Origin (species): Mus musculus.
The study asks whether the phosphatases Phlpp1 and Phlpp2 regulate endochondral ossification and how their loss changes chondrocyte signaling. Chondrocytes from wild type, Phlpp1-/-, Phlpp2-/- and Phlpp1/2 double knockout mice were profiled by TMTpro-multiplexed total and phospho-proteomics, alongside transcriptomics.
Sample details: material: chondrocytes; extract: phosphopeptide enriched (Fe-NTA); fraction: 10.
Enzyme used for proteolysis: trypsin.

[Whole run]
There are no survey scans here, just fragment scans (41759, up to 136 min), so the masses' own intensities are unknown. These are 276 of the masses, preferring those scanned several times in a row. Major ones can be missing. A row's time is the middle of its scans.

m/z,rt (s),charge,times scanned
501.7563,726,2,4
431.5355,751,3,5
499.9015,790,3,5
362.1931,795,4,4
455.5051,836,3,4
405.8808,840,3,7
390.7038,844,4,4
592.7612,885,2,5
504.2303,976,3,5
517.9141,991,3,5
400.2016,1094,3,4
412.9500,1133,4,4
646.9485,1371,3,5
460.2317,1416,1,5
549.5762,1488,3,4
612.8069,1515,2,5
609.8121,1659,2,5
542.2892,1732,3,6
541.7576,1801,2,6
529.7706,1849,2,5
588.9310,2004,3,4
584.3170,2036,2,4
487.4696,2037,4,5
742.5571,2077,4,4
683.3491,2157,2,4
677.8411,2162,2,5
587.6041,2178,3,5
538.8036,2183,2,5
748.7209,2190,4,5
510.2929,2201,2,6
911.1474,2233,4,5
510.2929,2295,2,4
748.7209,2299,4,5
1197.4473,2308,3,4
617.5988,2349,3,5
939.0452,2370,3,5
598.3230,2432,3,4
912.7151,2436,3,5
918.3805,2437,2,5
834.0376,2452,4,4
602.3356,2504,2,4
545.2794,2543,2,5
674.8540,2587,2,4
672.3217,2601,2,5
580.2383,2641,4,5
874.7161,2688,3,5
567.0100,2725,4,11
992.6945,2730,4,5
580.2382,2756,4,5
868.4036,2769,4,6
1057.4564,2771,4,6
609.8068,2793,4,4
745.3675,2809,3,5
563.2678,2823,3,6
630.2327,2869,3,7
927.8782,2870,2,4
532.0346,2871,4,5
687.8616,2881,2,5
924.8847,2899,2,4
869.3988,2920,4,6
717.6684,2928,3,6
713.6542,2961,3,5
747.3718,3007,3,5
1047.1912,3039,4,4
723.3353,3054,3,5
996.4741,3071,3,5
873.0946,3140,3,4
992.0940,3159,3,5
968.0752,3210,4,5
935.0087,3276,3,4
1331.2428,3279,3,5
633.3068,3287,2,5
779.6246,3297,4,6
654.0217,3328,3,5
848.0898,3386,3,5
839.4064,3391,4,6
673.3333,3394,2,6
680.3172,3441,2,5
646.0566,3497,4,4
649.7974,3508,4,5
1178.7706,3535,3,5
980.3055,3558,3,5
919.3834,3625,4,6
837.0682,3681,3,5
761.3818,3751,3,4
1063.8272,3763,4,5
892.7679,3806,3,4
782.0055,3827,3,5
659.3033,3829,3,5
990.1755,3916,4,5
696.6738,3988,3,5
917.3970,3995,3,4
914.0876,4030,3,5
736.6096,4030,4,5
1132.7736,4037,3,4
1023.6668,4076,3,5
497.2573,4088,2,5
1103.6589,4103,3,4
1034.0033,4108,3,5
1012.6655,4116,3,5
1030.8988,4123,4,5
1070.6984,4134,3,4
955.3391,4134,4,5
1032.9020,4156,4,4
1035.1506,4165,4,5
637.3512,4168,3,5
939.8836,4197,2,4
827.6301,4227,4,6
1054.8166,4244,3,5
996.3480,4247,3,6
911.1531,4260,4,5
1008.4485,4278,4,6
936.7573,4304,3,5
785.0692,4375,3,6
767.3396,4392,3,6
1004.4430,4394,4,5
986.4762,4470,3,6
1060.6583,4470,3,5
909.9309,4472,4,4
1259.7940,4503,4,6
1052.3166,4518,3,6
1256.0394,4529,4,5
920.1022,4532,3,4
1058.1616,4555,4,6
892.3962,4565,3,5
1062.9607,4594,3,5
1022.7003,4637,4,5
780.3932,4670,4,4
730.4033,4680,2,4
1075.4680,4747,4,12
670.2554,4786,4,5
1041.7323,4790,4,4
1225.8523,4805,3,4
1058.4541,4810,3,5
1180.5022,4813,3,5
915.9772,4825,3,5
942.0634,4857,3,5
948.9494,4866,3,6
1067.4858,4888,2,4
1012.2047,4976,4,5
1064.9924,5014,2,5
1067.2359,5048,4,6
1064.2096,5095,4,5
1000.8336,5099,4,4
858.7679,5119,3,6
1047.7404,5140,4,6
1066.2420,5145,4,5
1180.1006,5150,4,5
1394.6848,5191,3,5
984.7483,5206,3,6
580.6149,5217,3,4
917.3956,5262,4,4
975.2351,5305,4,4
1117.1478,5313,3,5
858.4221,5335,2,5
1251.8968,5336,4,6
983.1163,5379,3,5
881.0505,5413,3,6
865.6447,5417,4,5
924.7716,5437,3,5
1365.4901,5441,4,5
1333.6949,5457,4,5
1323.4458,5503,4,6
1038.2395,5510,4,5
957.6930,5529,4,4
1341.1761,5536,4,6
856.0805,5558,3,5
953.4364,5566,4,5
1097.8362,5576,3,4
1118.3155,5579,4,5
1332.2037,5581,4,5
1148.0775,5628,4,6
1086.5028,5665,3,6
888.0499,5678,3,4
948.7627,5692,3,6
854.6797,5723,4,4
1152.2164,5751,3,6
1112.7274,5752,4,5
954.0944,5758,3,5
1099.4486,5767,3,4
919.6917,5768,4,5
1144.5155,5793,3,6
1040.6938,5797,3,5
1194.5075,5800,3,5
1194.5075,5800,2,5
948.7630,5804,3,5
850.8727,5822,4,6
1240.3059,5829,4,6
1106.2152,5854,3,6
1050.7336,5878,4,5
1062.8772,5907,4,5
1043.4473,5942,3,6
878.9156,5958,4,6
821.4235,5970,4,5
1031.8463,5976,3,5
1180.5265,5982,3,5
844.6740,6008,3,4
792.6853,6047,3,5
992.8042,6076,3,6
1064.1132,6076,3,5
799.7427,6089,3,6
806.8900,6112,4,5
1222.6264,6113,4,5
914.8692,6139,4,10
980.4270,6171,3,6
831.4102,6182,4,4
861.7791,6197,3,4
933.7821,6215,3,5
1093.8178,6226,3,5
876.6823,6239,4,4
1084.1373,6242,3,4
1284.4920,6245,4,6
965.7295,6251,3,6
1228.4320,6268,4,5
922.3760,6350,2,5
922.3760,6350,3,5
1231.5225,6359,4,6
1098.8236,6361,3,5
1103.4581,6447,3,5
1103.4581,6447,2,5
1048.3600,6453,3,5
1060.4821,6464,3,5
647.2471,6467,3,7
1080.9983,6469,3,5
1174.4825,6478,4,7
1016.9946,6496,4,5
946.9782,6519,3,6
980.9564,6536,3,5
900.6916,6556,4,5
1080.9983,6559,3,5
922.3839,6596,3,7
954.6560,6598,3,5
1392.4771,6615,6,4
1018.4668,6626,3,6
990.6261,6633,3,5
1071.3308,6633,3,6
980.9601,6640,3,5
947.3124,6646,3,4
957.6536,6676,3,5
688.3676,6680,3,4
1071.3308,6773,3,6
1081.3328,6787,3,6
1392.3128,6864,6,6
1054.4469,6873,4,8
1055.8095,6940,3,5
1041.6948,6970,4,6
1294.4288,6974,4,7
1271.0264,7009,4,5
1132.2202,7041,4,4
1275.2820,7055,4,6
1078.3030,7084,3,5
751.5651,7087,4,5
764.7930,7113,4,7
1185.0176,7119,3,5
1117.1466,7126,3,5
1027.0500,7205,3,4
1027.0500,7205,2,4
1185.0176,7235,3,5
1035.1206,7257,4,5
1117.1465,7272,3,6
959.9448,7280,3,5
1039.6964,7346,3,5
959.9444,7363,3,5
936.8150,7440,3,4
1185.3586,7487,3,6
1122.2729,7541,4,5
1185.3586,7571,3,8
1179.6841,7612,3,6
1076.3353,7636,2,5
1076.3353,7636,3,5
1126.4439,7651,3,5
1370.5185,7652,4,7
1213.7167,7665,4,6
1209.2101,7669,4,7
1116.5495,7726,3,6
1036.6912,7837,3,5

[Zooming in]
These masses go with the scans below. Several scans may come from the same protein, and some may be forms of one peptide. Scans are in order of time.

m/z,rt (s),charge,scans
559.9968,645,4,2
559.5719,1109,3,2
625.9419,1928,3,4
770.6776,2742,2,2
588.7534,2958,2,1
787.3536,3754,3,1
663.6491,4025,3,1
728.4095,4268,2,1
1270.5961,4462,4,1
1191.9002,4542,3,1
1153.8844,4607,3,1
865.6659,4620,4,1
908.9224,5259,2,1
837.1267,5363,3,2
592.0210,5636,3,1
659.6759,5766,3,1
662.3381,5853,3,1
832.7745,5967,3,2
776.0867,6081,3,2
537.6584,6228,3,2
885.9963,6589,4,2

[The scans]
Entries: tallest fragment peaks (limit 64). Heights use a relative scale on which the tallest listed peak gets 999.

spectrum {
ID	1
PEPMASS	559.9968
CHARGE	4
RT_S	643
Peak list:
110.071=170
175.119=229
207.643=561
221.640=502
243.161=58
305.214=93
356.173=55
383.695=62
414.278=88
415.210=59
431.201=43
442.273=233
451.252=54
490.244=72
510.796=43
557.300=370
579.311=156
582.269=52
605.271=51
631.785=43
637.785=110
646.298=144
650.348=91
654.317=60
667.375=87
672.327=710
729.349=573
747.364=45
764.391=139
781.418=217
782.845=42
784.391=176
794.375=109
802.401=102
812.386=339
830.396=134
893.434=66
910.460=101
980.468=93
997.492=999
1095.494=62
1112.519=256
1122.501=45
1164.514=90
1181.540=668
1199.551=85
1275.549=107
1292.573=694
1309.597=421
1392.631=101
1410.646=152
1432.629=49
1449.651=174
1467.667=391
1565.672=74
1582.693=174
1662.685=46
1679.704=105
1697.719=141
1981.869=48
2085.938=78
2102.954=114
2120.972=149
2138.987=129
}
Suggested sequence: [TMTpro]-HDDGTQS[Phospho]DSENAGAHRR [95%]
Source protein: Centrosomal protein of 170 kDa (Cep170, Q6A065)
Ions assigned:
Imm-H	110.071
y1	175.119
b1^2+	221.640
intact tag	305.214
b4-H2O^2+	356.173
a1	414.278
b1	442.273
y3-NH3	451.252
y9-H2O^2+	490.244
b2	557.300
y5-NH3	579.311
y6-NH3	650.348
b3-H2O	654.317
y6	667.375
b3	672.327
b4	729.349
y7-NH3	764.391
y7	781.418
a5	802.401
b5-H2O	812.386
b5	830.396
y8-NH3	893.434
y8	910.460
y9-NH3	980.468
y9	997.492
y10-NH3	1095.494
y10	1112.519
y11-H3PO4	1181.540
y12-H3PO4	1309.597
y13-H3PO4	1410.646
y14-H3PO4	1467.667
y15-H3PO4	1582.693
y16-H3PO4	1697.719

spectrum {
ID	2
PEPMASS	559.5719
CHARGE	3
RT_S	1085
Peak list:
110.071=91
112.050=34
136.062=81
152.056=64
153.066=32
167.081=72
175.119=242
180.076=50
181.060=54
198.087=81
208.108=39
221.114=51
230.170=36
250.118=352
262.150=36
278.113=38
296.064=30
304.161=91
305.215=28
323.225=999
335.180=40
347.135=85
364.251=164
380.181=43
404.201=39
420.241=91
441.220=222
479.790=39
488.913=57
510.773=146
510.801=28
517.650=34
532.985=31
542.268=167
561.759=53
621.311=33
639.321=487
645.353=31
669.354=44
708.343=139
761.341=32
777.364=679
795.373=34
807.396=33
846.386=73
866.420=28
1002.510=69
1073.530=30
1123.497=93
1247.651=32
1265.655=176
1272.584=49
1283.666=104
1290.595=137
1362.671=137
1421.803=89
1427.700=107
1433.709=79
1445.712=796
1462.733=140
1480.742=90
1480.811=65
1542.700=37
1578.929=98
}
Suggested sequence: [TMTpro]-QS[Phospho]PSSS[Phospho]PTHER [90%]
Source protein: Choline-phosphate cytidylyltransferase A (Pcyt1a, P49586)
Ions assigned:
Imm-H	110.071
y1	175.119
y3^2+	221.114
y2	304.161
intact tag	305.215
y3	441.220
y4	542.268
y5-H2O	621.311
y5	639.321
y6-H3PO4	708.343
y7-H3PO4	795.373

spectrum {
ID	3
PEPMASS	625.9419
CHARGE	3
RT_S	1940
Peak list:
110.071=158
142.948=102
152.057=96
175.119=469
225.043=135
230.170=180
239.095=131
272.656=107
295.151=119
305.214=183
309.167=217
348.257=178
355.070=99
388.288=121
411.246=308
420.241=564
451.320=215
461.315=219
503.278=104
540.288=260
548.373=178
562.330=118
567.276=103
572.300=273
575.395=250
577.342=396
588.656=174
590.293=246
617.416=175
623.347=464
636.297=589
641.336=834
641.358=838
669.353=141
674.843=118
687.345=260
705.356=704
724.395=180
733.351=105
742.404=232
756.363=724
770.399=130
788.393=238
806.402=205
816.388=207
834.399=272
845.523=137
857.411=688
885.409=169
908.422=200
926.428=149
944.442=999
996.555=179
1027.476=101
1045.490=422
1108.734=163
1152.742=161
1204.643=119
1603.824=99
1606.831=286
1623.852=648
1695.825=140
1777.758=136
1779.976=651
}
Suggested sequence: [TMTpro]-DM[Oxidation]S[Phospho]PTSTDTEVHR [99%]
Source protein: AHNAK nucleoprotein 2 (Ahnak2, A0A7N9VR94)
Ions assigned:
Imm-H	110.071
y1	175.119
y2-NH3	295.151
intact tag	305.214
y3	411.246
b1	420.241
b2-CH4SO	503.278
y4	540.288
b2	567.276
b3-H3PO4	636.297
y5	641.336
b4-H3PO4	733.351
y6	756.363
b5-H3PO4	834.399
y7	857.411
y8-H2O	926.428
y8	944.442
y9-H2O	1027.476
y9	1045.490

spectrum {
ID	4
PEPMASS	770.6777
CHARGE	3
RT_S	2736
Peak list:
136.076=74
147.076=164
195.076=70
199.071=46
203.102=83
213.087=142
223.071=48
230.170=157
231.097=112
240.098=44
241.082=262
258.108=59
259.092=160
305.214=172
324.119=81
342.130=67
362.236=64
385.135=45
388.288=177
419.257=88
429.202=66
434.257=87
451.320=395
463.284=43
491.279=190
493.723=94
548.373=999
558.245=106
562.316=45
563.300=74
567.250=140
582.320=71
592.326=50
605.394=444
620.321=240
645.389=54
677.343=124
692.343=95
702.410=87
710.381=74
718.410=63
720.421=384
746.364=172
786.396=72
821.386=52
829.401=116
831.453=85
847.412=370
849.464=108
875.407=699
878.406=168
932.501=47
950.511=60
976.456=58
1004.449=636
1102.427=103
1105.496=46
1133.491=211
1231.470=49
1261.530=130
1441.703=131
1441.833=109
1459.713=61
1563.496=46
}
Suggested sequence: [TMTpro]-GEEGS[Phospho]EEEETENGPK[TMTpro] at M+1 [90%]
Source protein: RNA polymerase-associated protein CTR9 homolog (Ctr9, Q62018)
Ions assigned:
internal-ET-CO	203.102
internal-ET-H2O	213.087
internal-ET	231.097
internal-EE-H2O	241.082
internal-EE	259.092
intact tag	305.214
b1	362.236
y1	451.320
a2	463.284
b2	491.279
y2	548.373
a3	592.326
y3	605.394
b3	620.321
b4	677.343
y4-NH3	702.410
b5-H3PO4	746.364
y5-NH3	831.453
b6-H3PO4	875.407
y6-NH3	932.501
b7-H3PO4	1004.449
b7	1102.427
b8-H3PO4	1133.491
b8	1231.470

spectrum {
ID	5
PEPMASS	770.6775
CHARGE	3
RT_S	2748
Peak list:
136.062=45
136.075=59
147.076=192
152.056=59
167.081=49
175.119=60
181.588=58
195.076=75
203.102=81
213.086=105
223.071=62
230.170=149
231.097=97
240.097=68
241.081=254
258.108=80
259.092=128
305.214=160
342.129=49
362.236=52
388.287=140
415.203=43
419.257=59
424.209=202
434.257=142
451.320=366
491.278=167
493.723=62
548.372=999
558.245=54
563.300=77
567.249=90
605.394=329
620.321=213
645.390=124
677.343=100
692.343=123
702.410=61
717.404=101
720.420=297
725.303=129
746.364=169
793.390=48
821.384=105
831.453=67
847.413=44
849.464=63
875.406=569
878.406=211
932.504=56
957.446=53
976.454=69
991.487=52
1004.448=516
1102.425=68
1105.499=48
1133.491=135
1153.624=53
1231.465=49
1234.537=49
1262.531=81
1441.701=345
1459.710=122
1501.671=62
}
Suggested sequence: [TMTpro]-GEEGS[Phospho]EEEETENGPK[TMTpro] at M+1 [90%]
Source protein: RNA polymerase-associated protein CTR9 homolog (Ctr9, Q62018)
Ions assigned:
internal-ET-CO	203.102
internal-ET-H2O	213.086
internal-ET	231.097
internal-EE-H2O	241.081
internal-EE	259.092
intact tag	305.214
b1	362.236
y1	451.320
b2	491.278
y2	548.372
y3	605.394
b3	620.321
b4	677.343
y4-NH3	702.410
b5-H3PO4	746.364
y5-NH3	831.453
b6-H3PO4	875.406
y6-NH3	932.504
b7-H3PO4	1004.448
b7	1102.425
b8-H3PO4	1133.491
b8	1231.465
b9-H3PO4	1262.531

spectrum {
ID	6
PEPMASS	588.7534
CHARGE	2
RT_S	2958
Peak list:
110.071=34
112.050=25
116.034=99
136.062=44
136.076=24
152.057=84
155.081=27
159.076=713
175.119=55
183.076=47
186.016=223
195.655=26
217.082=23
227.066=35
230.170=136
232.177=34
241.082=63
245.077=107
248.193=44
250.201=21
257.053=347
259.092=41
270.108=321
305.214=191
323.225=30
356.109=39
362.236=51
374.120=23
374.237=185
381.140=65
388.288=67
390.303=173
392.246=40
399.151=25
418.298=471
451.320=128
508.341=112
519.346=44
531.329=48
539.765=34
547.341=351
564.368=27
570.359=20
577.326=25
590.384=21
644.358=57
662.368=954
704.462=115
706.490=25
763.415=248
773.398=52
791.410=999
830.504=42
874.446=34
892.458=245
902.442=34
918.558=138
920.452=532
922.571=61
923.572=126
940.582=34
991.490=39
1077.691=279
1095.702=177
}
Suggested sequence: [TMTpro]-IEDEEAS[Phospho] [99%]
Source protein: Proliferating cell nuclear antigen (Pcna, P17918)
Ions assigned:
y2-H3PO4	159.076
y1	186.016
internal-ED-CO	217.082
internal-ED-H2O	227.066
internal-EE-H2O	241.082
internal-ED	245.077
y2	257.053
internal-EE	259.092
intact tag	305.214
internal-EDE-H2O	356.109
internal-EDE	374.120
a1	390.303
b1	418.298
a2	519.346
p-H3PO4^2+	539.765
b2	547.341
b3-H2O	644.358
b3	662.368
a4	763.415
b4-H2O	773.398
b4	791.410
a5	892.458
b5-H2O	902.442
b5	920.452
b6	991.490

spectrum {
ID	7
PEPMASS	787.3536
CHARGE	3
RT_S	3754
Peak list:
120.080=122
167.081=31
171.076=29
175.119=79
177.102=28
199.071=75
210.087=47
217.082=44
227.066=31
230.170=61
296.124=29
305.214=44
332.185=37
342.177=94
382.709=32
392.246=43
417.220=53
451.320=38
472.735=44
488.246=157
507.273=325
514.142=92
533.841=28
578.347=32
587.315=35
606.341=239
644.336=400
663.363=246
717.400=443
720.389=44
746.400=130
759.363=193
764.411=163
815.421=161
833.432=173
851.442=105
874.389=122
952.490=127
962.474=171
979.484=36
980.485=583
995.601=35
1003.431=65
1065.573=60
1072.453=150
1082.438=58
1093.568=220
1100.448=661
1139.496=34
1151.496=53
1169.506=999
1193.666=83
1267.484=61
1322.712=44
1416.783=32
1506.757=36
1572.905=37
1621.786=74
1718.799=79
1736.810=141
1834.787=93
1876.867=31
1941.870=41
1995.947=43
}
Suggested sequence: [TMTpro]-SDVGTSELPS[Phospho]EDDGVEPSR [99%]
Source protein: C2 domain-containing protein 3 (C2cd3, Q52KB6)
Ions assigned:
y1	175.119
internal-SE-H2O	199.071
internal-SE	217.082
intact tag	305.214
y3-NH3	342.177
b1	392.246
y4	488.246
b2	507.273
a3	578.347
y5	587.315
b3	606.341
y6	644.336
b4	663.363
b5-H2O	746.400
y7	759.363
b5	764.411
b6-H2O	833.432
b6	851.442
y8	874.389
a7	952.490
b7-H2O	962.474
b7	980.485
y9	1003.431
a8	1065.573
y10-H3PO4	1072.453
b8	1093.568
y11-H3PO4	1169.506
y11	1267.484

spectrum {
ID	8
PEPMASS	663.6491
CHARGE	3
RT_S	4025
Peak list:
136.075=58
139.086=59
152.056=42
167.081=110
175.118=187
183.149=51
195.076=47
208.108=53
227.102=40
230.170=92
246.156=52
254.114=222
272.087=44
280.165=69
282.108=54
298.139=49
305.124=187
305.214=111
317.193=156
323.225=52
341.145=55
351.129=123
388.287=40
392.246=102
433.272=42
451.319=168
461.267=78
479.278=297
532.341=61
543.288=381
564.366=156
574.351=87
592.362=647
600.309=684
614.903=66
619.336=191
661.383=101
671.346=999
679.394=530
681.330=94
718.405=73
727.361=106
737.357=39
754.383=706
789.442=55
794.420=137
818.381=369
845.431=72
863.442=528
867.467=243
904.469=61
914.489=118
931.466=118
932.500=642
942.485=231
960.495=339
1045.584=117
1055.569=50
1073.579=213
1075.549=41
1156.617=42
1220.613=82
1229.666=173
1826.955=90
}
Suggested sequence: [TMTpro]-SSLSDS[Phospho]PLM[Oxidation]AGPEAAR [99%]
Source protein: Cyclin-C (Ccnc, Q05BN1)
Ions assigned:
y1	175.118
internal-PE	227.102
y2	246.156
internal-PEA	298.139
intact tag	305.214
y3	317.193
b1	392.246
b2-H2O	461.267
b2	479.278
y5	543.288
a3	564.366
b3-H2O	574.351
b3	592.362
y6	600.309
b4-H2O	661.383
y7	671.346
b4	679.394
y8-CH4SO	754.383
b5	794.420
y8	818.381
b6-H3PO4	863.442
y9-CH4SO	867.467
y9	931.466
b7-H3PO4	960.495
b8-H3PO4	1073.579
b9-H3PO4	1220.613

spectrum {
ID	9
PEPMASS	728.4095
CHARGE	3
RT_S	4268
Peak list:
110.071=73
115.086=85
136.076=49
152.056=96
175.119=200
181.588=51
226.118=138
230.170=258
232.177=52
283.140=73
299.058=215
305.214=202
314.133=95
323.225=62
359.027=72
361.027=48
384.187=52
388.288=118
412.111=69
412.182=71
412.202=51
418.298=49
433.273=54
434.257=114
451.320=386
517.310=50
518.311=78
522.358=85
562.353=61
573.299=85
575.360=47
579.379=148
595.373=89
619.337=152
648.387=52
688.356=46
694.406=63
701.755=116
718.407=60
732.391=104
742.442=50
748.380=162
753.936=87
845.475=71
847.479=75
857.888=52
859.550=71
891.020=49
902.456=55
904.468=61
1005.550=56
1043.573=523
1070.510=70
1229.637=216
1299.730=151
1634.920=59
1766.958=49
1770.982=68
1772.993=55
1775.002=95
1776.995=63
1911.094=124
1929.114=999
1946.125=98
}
Suggested sequence: [TMTpro]-ELTK[TMTpro]S[Phospho]LEDQK[TMTpro] [90%]
Source protein: Tax1-binding protein 1 homolog (Tax1bp1, Q3UKC1)
Ions assigned:
intact tag	305.214
b1	434.257
y1	451.320
y2-NH3	562.353
b5-H3PO4^2+	575.360
y2	579.379
b3	648.387
y3	694.406
b8-H3PO4^2+	753.936
y6-H3PO4	1005.550
b9-H3PO4	1634.920

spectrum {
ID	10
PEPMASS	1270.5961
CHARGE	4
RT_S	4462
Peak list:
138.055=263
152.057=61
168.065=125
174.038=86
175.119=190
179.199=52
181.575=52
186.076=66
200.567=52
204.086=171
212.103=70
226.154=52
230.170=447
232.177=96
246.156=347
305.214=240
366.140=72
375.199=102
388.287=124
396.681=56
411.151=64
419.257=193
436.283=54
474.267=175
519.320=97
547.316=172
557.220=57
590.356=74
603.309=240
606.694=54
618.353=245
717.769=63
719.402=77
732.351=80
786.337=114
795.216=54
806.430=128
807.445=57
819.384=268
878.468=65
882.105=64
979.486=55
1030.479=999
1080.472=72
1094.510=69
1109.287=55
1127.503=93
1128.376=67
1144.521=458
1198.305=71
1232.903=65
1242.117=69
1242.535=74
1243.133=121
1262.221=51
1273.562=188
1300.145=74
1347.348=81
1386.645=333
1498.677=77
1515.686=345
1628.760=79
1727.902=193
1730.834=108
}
Suggested sequence: [TMTpro]-NQATSASSEK[TMTpro]DNDDDQS[Phospho]DK[TMTpro]GTYTIELENPNSEEVEAR [45%] or [TMTpro]-NQATSAS[Phospho]SEK[TMTpro]DNDDDQSDK[TMTpro]GTYTIELENPNSEEVEAR [20%] or [TMTpro]-NQATSASSEK[TMTpro]DNDDDQSDK[TMTpro]GT[Phospho]YTIELENPNSEEVEAR [10%] or [TMTpro]-NQATSASS[Phospho]EK[TMTpro]DNDDDQSDK[TMTpro]GTYTIELENPNSEEVEAR [10%]
Source protein: Centrosomal protein of 170 kDa (Cep170, Q6A065)
Ions assigned (best match):
y1	175.119
internal-NP	212.103
y2	246.156
intact tag	305.214
y3	375.199
b1	419.257
y4	474.267
a2	519.320
b2	547.316
internal-PNSEE	557.220
a3	590.356
y5	603.309
b3	618.353
b4	719.402
y6	732.351
b5	806.430
y7	819.384
y9	1030.479
y10-NH3	1127.503
y10	1144.521
y11	1273.562
y12	1386.645
y13-NH3	1498.677
y13	1515.686
y14	1628.760
b11	1727.902

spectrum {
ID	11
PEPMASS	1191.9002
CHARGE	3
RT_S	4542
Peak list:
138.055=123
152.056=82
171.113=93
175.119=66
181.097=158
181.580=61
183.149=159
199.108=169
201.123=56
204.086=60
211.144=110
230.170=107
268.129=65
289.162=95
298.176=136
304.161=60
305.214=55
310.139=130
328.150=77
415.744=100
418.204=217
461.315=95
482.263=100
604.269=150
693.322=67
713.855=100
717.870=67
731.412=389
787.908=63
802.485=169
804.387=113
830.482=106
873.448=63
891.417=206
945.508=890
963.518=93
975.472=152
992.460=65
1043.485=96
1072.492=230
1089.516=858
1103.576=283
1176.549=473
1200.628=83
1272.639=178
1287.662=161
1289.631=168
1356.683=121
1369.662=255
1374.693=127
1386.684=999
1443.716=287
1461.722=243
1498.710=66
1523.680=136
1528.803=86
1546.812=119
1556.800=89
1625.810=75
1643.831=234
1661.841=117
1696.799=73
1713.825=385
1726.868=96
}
Suggested sequence: [TMTpro]-RSNS[Phospho]VDTGPSSSLSTPTEPLSPTSSLGEERN [55%] or [TMTpro]-RS[Phospho]NSVDTGPSSSLSTPTEPLSPTSSLGEERN [40%]
Source protein: Glycogen [starch] synthase, muscle (Gys1, Q9Z1E4)
Ions assigned (best match):
internal-LG	171.113
internal-TP-H2O	181.097
internal-PL-CO	183.149
internal-TP	199.108
internal-SL	201.123
internal-PL	211.144
y2	289.162
internal-PLS	298.176
intact tag	305.214
internal-PTE-H2O	310.139
internal-PTE	328.150
b5-H3PO4^2+	415.744
y3	418.204
b1	461.315
y5	604.269
b10^2+	693.322
b4-H3PO4	731.412
b13-H3PO4^2+	787.908
y7	804.387
b5-H3PO4	830.482
y8	891.417
b6-H3PO4	945.508
y9	992.460
b6	1043.485
y10-NH3	1072.492
y10	1089.516
b8-H3PO4	1103.576
y11	1176.549
b9-H3PO4	1200.628
b10-H3PO4	1287.662
y12	1289.631
y13-NH3	1369.662
b11-H3PO4	1374.693
y13	1386.684
b12-H3PO4	1461.722
y14-NH3	1498.710
b14-H3PO4	1661.841
y16-NH3	1696.799
y16	1713.825

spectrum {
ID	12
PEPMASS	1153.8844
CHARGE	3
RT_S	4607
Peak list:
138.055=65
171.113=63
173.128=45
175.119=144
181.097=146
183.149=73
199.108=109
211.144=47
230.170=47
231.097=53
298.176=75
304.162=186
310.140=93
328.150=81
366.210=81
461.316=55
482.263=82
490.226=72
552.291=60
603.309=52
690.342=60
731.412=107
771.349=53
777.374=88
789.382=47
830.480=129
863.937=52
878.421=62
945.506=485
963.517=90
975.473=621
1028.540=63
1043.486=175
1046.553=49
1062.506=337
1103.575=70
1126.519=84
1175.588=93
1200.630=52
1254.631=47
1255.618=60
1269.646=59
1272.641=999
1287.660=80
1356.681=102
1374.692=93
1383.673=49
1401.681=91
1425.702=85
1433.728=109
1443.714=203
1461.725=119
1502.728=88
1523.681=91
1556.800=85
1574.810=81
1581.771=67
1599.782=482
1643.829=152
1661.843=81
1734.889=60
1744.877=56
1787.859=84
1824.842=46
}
Suggested sequence: [TMTpro]-RSNS[Phospho]VDTGPSSSLSTPTEPLSPTSSLGEER [55%] or [TMTpro]-RS[Phospho]NSVDTGPSSSLSTPTEPLSPTSSLGEER [45%]
Source protein: Glycogen [starch] synthase, muscle (Gys1, Q9Z1E4)
Ions assigned (best match):
internal-LG	171.113
y1	175.119
internal-TP-H2O	181.097
internal-PL-CO	183.149
internal-TP	199.108
internal-PL	211.144
internal-TE	231.097
internal-PLS	298.176
y2	304.162
internal-PTE-H2O	310.140
internal-PTE	328.150
b4-H3PO4^2+	366.210
b1	461.316
y4	490.226
b8-H3PO4^2+	552.291
y5	603.309
y6	690.342
b4-H3PO4	731.412
b12-H2O^2+	771.349
y7	777.374
b5-H3PO4	830.480
y8	878.421
b6-H3PO4	945.506
y9	975.473
b6	1043.486
b7-H3PO4	1046.553
y10	1062.506
b8-H3PO4	1103.575
b7-H2O	1126.519
y11	1175.588
b9-H3PO4	1200.630
y12-H2O	1254.631
y12-NH3	1255.618
y12	1272.641
b10-H3PO4	1287.660
b11-H3PO4	1374.692
y13-H2O	1383.673
y13	1401.681
b12-H3PO4	1461.725
y14	1502.728
b13-H3PO4	1574.810
y15-H2O	1581.771
y15	1599.782
b14-H3PO4	1661.843
y17	1787.859

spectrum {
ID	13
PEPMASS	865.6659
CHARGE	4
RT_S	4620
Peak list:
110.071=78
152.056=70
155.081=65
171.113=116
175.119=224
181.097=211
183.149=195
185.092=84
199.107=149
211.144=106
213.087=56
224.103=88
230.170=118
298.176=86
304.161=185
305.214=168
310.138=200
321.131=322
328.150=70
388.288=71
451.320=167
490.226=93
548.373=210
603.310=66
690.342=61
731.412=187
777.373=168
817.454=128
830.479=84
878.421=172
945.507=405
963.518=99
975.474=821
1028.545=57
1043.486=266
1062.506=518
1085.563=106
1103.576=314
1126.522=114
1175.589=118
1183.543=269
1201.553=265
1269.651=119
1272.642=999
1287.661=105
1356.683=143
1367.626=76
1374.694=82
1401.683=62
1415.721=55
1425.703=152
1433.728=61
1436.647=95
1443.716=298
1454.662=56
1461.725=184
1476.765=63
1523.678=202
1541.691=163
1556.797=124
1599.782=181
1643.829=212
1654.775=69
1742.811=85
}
Suggested sequence: [TMTpro]-RSNS[Phospho]VDTGPSSSLSTPTEPLSPTSSLGEER [70%] or [TMTpro]-RS[Phospho]NSVDTGPSSSLSTPTEPLSPTSSLGEER [30%]
Source protein: Glycogen [starch] synthase, muscle (Gys1, Q9Z1E4)
Ions assigned (best match):
internal-GP	155.081
internal-LG	171.113
y1	175.119
internal-TP-H2O	181.097
internal-PL-CO	183.149
internal-PS	185.092
internal-TP	199.107
internal-PL	211.144
internal-PLS	298.176
y2	304.161
intact tag	305.214
internal-PTE-H2O	310.138
internal-PTE	328.150
y4	490.226
y5	603.310
y6	690.342
b4-H3PO4	731.412
y7	777.373
b5-H3PO4	830.479
y8	878.421
b6-H3PO4	945.507
y9	975.474
b6	1043.486
y10	1062.506
b8-H3PO4	1103.576
b7-H2O	1126.522
y11	1175.589
b8-H2O	1183.543
b8	1201.553
y12	1272.642
b10-H3PO4	1287.661
b10-H2O	1367.626
b11-H3PO4	1374.694
y13	1401.683
b11-H2O	1454.662
b12-H3PO4	1461.725
b12-H2O	1541.691
y15	1599.782
b13-H2O	1654.775

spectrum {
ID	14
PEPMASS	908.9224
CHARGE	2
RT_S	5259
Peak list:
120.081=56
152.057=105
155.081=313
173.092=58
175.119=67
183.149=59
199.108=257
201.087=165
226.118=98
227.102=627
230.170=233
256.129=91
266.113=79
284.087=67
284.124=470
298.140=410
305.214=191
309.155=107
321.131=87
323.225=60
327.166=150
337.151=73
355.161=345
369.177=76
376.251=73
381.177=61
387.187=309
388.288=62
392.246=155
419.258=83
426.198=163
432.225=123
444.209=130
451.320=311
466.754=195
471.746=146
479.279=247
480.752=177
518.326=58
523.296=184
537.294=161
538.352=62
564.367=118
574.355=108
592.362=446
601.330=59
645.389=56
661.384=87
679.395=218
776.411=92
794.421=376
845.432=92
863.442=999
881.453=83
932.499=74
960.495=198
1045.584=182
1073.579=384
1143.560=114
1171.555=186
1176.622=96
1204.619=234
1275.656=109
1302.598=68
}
Relative to scan 8, the neutral mass is about 172.10 Da lighter. Recurring here: scan 8's b1, b2, b3, b4 and b5.
Suggested sequence: [TMTpro]-SSLSDS[Phospho]PLMAGPEAA [99%]
Source protein: Cyclin-C (Ccnc, Q05BN1)
Ions assigned:
internal-GP	155.081
internal-EA-CO	173.092
internal-PE-CO	199.108
internal-EA	201.087
internal-AGP	226.118
internal-PE	227.102
internal-GPE-H2O	266.113
internal-GPE	284.124
internal-PEA	298.140
intact tag	305.214
internal-AGPE	355.161
y4-H2O	369.177
y4	387.187
b1	392.246
y5-H2O	426.198
y5	444.209
b2	479.279
a3	564.367
b3-H2O	574.355
b3	592.362
b4-H2O	661.384
b4	679.395
b5-H2O	776.411
b5	794.421
b6-H3PO4	863.442
b7-H3PO4	960.495
b8-H3PO4	1073.579
a8	1143.560
b8	1171.555
b9-H3PO4	1204.619
b10-H3PO4	1275.656
b9	1302.598

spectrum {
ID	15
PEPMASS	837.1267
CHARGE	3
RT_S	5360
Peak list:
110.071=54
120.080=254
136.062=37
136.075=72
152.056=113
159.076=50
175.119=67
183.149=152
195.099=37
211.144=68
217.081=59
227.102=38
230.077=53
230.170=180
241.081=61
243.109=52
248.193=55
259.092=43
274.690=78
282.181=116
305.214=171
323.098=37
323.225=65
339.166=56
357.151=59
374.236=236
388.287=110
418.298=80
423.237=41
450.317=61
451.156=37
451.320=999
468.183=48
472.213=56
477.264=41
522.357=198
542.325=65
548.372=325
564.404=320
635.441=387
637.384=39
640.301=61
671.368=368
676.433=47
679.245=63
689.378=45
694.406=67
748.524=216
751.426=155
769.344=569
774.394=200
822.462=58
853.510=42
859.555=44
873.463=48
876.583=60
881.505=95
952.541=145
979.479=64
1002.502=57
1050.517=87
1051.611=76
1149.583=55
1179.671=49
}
Suggested sequence: [TMTpro]-S[Phospho]PAEPIAVQNNQQLALK[TMTpro] [99%]
Source protein: Integrator complex subunit 7 (Ints7, Q7TQK1)
Ions assigned:
internal-PI-CO	183.149
internal-PI	211.144
internal-EP	227.102
internal-QN	243.109
internal-PIA	282.181
intact tag	305.214
internal-QNN	357.151
y1	451.320
b1	472.213
b3-H3PO4	542.325
y2	564.404
y3	635.441
b3	640.301
b4-H3PO4	671.368
y4	748.524
b4	769.344
y5-NH3	859.555
y5	876.583
b6-H3PO4	881.505
b7-H3PO4	952.541
b6	979.479
b7	1050.517
b8-H3PO4	1051.611
b8	1149.583
b9-H3PO4	1179.671

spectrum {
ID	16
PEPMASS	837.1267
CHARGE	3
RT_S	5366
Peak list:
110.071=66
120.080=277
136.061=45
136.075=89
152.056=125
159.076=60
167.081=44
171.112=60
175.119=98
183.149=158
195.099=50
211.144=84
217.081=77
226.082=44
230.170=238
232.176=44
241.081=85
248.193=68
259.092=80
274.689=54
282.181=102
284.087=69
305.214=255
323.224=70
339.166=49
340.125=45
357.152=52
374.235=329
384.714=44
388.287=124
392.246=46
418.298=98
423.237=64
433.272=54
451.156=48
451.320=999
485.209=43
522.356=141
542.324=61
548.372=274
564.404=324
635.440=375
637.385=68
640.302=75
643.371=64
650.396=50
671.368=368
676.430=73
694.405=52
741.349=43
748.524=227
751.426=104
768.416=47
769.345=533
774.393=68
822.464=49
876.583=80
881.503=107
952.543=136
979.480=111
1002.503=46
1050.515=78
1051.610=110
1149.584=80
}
Same precursor as scan 15 and at about the same time. Shared peaks include that scan's b6, b7, b8, y1, y2, y3, y4 and y5.
Suggested sequence: [TMTpro]-S[Phospho]PAEPIAVQNNQQLALK[TMTpro] [99%]
Source protein: Integrator complex subunit 7 (Ints7, Q7TQK1)
Ions assigned:
internal-AV	171.112
internal-PI-CO	183.149
internal-PI	211.144
internal-PIA	282.181
intact tag	305.214
internal-QNN	357.152
y1	451.320
internal-QNNQ	485.209
b3-H3PO4	542.324
y2	564.404
y3	635.440
b3	640.302
b4-H3PO4	671.368
a4	741.349
y4	748.524
b5-H3PO4	768.416
b4	769.345
y5	876.583
b6-H3PO4	881.503
b7-H3PO4	952.543
b6	979.480
b7	1050.515
b8-H3PO4	1051.610
b8	1149.584

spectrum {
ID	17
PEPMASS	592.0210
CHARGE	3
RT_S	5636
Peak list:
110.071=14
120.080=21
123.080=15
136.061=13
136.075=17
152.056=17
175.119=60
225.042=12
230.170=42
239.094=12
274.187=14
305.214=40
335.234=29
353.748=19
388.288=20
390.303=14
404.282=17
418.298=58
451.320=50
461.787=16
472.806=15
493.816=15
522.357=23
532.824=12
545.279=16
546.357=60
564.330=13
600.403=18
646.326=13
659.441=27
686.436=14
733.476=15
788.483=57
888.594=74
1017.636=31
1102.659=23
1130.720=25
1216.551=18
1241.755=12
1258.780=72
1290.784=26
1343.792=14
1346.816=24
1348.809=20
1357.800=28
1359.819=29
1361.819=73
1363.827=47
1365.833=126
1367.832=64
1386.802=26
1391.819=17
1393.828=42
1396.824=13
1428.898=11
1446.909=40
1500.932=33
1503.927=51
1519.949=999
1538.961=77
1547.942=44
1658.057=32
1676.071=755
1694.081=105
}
Suggested sequence: [TMTpro]-LQLELS[Phospho]K[TMTpro]VR [90%]
Source protein: Prelamin-A/C (Lmna, P48678)
Ions assigned:
y1	175.119
y2	274.187
intact tag	305.214
y3^2+	353.748
a1	390.303
b1	418.298
b2	546.357
b3	659.441
b4	788.483
y5-H3PO4	888.594
y6-H3PO4	1017.636
y7-H3PO4	1130.720
y8-H3PO4	1258.780

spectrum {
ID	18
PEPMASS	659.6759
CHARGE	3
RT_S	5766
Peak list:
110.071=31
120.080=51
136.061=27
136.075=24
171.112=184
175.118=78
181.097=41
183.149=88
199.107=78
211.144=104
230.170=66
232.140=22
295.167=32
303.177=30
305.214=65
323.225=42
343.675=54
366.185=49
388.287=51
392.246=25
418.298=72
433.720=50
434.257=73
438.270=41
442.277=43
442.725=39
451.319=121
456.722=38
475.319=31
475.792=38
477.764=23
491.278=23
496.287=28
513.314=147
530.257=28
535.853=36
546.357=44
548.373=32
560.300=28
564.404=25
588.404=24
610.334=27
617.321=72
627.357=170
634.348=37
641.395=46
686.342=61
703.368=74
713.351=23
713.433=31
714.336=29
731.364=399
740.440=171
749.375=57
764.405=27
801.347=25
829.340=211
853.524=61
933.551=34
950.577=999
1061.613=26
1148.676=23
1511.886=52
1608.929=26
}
Suggested sequence: [TMTpro]-EGS[Phospho]GNPTPLINPLAGR [99%]
Source protein: CCR4-NOT transcription complex subunit 2 (Cnot2, Q8C5L3)
Ions assigned:
internal-PT-CO	171.112
y1	175.118
internal-PT-H2O	181.097
internal-PL-CO	183.149
internal-PT	199.107
internal-PL	211.144
y2	232.140
y3	303.177
intact tag	305.214
b1	434.257
internal-PLIN	438.270
y9^2+	475.792
b2	491.278
y5-NH3	496.287
y5	513.314
b3-H3PO4	560.300
y6-NH3	610.334
b4-H3PO4	617.321
y6	627.357
b5-H3PO4	731.364
y7	740.440
a5	801.347
b5	829.340
y8	853.524
y9-NH3	933.551
y9	950.577
y11	1148.676

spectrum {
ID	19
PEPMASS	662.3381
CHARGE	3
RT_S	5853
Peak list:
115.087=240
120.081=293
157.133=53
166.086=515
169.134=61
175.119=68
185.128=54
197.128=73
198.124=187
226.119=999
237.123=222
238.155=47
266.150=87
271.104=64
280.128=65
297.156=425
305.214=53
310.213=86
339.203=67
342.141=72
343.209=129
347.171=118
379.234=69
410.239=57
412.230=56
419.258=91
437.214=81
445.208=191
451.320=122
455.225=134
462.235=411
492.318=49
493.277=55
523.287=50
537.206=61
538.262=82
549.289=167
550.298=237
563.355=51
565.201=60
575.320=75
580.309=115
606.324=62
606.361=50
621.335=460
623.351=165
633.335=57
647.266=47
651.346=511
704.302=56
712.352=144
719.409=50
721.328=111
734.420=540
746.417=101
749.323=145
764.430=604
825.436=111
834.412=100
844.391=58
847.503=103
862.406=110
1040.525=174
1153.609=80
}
Suggested sequence: [TMTpro]-NMALLSQLYHS[Phospho]PAR [99%]
Source protein: ELAV-like protein 1 (Elavl1, P70372)
Ions assigned:
y1	175.119
intact tag	305.214
y3	343.209
y4-H3PO4	412.230
b1	419.258
y5-H3PO4	549.289
b2	550.298
b3	621.335
y5	647.266
y6-H3PO4	712.352
b4	734.420
y7-H3PO4	825.436
b5	847.503
y9-H3PO4	1040.525
y10-H3PO4	1153.609

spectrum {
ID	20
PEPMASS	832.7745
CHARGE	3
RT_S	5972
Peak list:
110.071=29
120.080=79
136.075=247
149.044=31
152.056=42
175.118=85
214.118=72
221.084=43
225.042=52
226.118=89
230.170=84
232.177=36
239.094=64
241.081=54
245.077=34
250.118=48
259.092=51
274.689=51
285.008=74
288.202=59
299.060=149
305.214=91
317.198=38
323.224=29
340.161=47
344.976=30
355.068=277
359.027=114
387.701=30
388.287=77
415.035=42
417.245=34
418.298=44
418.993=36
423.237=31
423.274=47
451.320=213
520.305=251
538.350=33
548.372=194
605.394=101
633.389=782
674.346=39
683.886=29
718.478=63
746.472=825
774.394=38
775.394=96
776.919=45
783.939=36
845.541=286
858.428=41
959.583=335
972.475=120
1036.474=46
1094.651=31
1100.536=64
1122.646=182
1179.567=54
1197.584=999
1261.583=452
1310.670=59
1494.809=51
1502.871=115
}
Suggested sequence: [TMTpro]-TNLIVNYLPQNM[Oxidation]TQEELR [99%]
Source protein: ELAV-like protein 1 (Elavl1, P70372)
Ions assigned:
Imm-Y	136.075
y1	175.118
internal-VN	214.118
internal-PQ	226.118
internal-EE-H2O	241.081
internal-EE	259.092
y2	288.202
intact tag	305.214
internal-PQN	340.161
y3	417.245
b2	520.305
a3	605.394
b3	633.389
y5	674.346
a4	718.478
b4	746.472
y6	775.394
b5	845.541
y7-CH4SO	858.428
b6	959.583
y8-CH4SO	972.475
y8	1036.474
a7	1094.651
y9-CH4SO	1100.536
b7	1122.646
y10-CH4SO	1197.584
y10	1261.583
y11-CH4SO	1310.670

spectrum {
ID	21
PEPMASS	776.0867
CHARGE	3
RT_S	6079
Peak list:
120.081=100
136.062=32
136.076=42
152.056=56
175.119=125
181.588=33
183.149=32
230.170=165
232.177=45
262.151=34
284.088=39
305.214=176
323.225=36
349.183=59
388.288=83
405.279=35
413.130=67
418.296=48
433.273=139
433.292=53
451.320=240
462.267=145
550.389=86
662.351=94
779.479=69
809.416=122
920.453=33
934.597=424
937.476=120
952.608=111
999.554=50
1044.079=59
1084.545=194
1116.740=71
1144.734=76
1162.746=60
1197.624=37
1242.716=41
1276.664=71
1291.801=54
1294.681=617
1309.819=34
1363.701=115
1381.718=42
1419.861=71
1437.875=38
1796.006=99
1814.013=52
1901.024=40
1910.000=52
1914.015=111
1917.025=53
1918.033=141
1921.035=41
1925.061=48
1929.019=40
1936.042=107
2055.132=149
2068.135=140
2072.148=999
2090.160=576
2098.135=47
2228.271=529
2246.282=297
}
Suggested sequence: [TMTpro]-QK[TMTpro]S[Phospho]PLFQFAEISSR [99%]
Source protein: HMG box transcription factor BBX (Bbx, Q8VBW5)
Ions assigned:
Imm-F	120.081
y1	175.119
y2	262.151
intact tag	305.214
y3	349.183
a1	405.279
b1	433.273
b2^2+	433.292
y4	462.267
y6	662.351
y7	809.416
y8-NH3	920.453
b3-H3PO4	934.597
y8	937.476
y9	1084.545
b5-H3PO4	1144.734
y10	1197.624
b5	1242.716
y11-H2O	1276.664
b6-H3PO4	1291.801
y11	1294.681
y12-H3PO4	1363.701
b7-H3PO4	1419.861
y13-H3PO4	1796.006

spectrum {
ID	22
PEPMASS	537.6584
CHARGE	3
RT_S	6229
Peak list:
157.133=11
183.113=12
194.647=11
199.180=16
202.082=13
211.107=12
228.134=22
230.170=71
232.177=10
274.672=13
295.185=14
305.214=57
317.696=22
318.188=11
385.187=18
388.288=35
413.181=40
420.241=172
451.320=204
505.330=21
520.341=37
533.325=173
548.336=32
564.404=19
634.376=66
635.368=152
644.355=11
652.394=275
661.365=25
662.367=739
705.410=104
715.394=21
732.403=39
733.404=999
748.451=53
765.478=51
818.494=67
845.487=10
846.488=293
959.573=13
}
Suggested sequence: [TMTpro]-DLEALLNSK[TMTpro] [99%]
Source protein: Prelamin-A/C (Lmna, P48678)
Ions assigned:
internal-NS	202.082
internal-LN	228.134
intact tag	305.214
y3-H2O^2+	317.696
y3-NH3^2+	318.188
b1	420.241
y1	451.320
a2	505.330
y2-H2O	520.341
b2	533.325
a3	634.376
y3-NH3	635.368
b3-H2O	644.355
y3	652.394
b3	662.367
a4	705.410
b4-H2O	715.394
b4	733.404
y4-NH3	748.451
y4	765.478
a5	818.494
b5	846.488
b6	959.573

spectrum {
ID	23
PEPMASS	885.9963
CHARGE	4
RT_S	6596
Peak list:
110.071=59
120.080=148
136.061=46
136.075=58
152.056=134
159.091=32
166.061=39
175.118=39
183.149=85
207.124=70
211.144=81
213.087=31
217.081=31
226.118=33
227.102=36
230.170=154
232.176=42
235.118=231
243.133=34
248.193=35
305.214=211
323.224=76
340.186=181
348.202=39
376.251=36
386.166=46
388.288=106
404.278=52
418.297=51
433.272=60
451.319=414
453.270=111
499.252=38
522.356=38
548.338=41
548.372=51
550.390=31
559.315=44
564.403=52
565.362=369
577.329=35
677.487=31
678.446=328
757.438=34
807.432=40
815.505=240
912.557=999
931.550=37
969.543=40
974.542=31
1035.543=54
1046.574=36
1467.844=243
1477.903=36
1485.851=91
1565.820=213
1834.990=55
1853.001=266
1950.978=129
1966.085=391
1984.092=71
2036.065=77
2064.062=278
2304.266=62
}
Suggested sequence: [TMTpro]-QGSFT[Phospho]IDK[TMTpro]PSSNIPIELIPHINK[TMTpro] [60%] or [TMTpro]-QGS[Phospho]FTIDK[TMTpro]PSSNIPIELIPHINK[TMTpro] [30%] or [TMTpro]-QGSFTIDK[TMTpro]PS[Phospho]SNIPIELIPHINK[TMTpro] [5%]
Source protein: Centrosomal protein of 170 kDa (Cep170, Q6A065)
Ions assigned (best match):
Imm-H	110.071
Imm-F	120.080
internal-IP-CO	183.149
internal-PH-CO	207.124
internal-IP	211.144
internal-PH	235.118
internal-IE	243.133
intact tag	305.214
internal-PIE	340.186
internal-IPH	348.202
internal-PSSN	386.166
b1	433.272
y1	451.319
internal-IPIE	453.270
internal-PSSNI	499.252
y2-NH3	548.338
b3-H2O	559.315
y2	565.362
b3	577.329
y3	678.446
b5-H3PO4	807.432
y4	815.505
y5	912.557
b7-H3PO4	1035.543
b8-H3PO4	1467.844
y10	1477.903
b8	1565.820
b12-H3PO4	1853.001
b12	1950.978
b13-H3PO4	1966.085
a13	2036.065
b13	2064.062

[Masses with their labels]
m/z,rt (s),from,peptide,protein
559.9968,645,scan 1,[TMTpro]-HDDGTQS[Phospho]DSENAGAHRR,Cep170
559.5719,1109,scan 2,[TMTpro]-QS[Phospho]PSSS[Phospho]PTHER,Pcyt1a
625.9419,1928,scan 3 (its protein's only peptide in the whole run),[TMTpro]-DM[Oxidation]S[Phospho]PTSTDTEVHR,Ahnak2 (rests on one peptide)
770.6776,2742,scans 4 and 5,[TMTpro]-GEEGS[Phospho]EEEETENGPK[TMTpro] at M+1,Ctr9
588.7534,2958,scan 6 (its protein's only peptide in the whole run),[TMTpro]-IEDEEAS[Phospho],Pcna (rests on one peptide)
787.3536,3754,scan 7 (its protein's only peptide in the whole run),[TMTpro]-SDVGTSELPS[Phospho]EDDGVEPSR,C2cd3 (rests on one peptide)
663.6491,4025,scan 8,[TMTpro]-SSLSDS[Phospho]PLM[Oxidation]AGPEAAR,Ccnc
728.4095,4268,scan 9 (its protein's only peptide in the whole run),[TMTpro]-ELTK[TMTpro]S[Phospho]LEDQK[TMTpro],Tax1bp1 (rests on one peptide)
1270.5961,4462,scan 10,[TMTpro]-NQATSASSEK[TMTpro]DNDDDQS[Phospho]DK[TMTpro]GTYTIELENPNSEEVEAR (site uncertain),Cep170
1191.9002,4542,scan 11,[TMTpro]-RSNS[Phospho]VDTGPSSSLSTPTEPLSPTSSLGEERN (site uncertain),Gys1
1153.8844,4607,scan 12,[TMTpro]-RSNS[Phospho]VDTGPSSSLSTPTEPLSPTSSLGEER (site uncertain),Gys1
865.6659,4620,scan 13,[TMTpro]-RSNS[Phospho]VDTGPSSSLSTPTEPLSPTSSLGEER (site uncertain),Gys1
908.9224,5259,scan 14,[TMTpro]-SSLSDS[Phospho]PLMAGPEAA,Ccnc
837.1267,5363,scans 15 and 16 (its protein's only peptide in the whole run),[TMTpro]-S[Phospho]PAEPIAVQNNQQLALK[TMTpro],Ints7 (rests on one peptide)
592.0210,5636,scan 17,[TMTpro]-LQLELS[Phospho]K[TMTpro]VR,Lmna
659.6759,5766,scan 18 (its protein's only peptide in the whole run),[TMTpro]-EGS[Phospho]GNPTPLINPLAGR,Cnot2 (rests on one peptide)
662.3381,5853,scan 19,[TMTpro]-NMALLSQLYHS[Phospho]PAR,Elavl1
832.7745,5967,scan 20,[TMTpro]-TNLIVNYLPQNM[Oxidation]TQEELR,Elavl1
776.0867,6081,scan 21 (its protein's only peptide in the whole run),[TMTpro]-QK[TMTpro]S[Phospho]PLFQFAEISSR,Bbx (rests on one peptide)
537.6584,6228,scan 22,[TMTpro]-DLEALLNSK[TMTpro],Lmna
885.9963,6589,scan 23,[TMTpro]-QGSFT[Phospho]IDK[TMTpro]PSSNIPIELIPHINK[TMTpro] (site uncertain),Cep170

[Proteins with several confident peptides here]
- Scans 1, 10 and 23: 3 peptides of Centrosomal protein of 170 kDa (Cep170, Q6A065). These scans cover residues 372-388, 478-514 and 827-849 of its 1588 residues.
- Scans 8 and 14: 2 peptides of Cyclin-C (Ccnc, Q05BN1). These scans cover residues 296-311 of its 311 residues.
- Scans 11, 12 and 13: 2 peptides of Glycogen [starch] synthase, muscle (Gys1, Q9Z1E4). These scans cover residues 708-738 of its 738 residues.
- Scans 17 and 22: 2 peptides of Prelamin-A/C (Lmna, P48678). These scans cover residues 102-110 and 136-144 of its 665 residues.
- Scans 19 and 20: 2 peptides of ELAV-like protein 1 (Elavl1, P70372). These scans cover residues 20-37 and 192-205 of its 326 residues.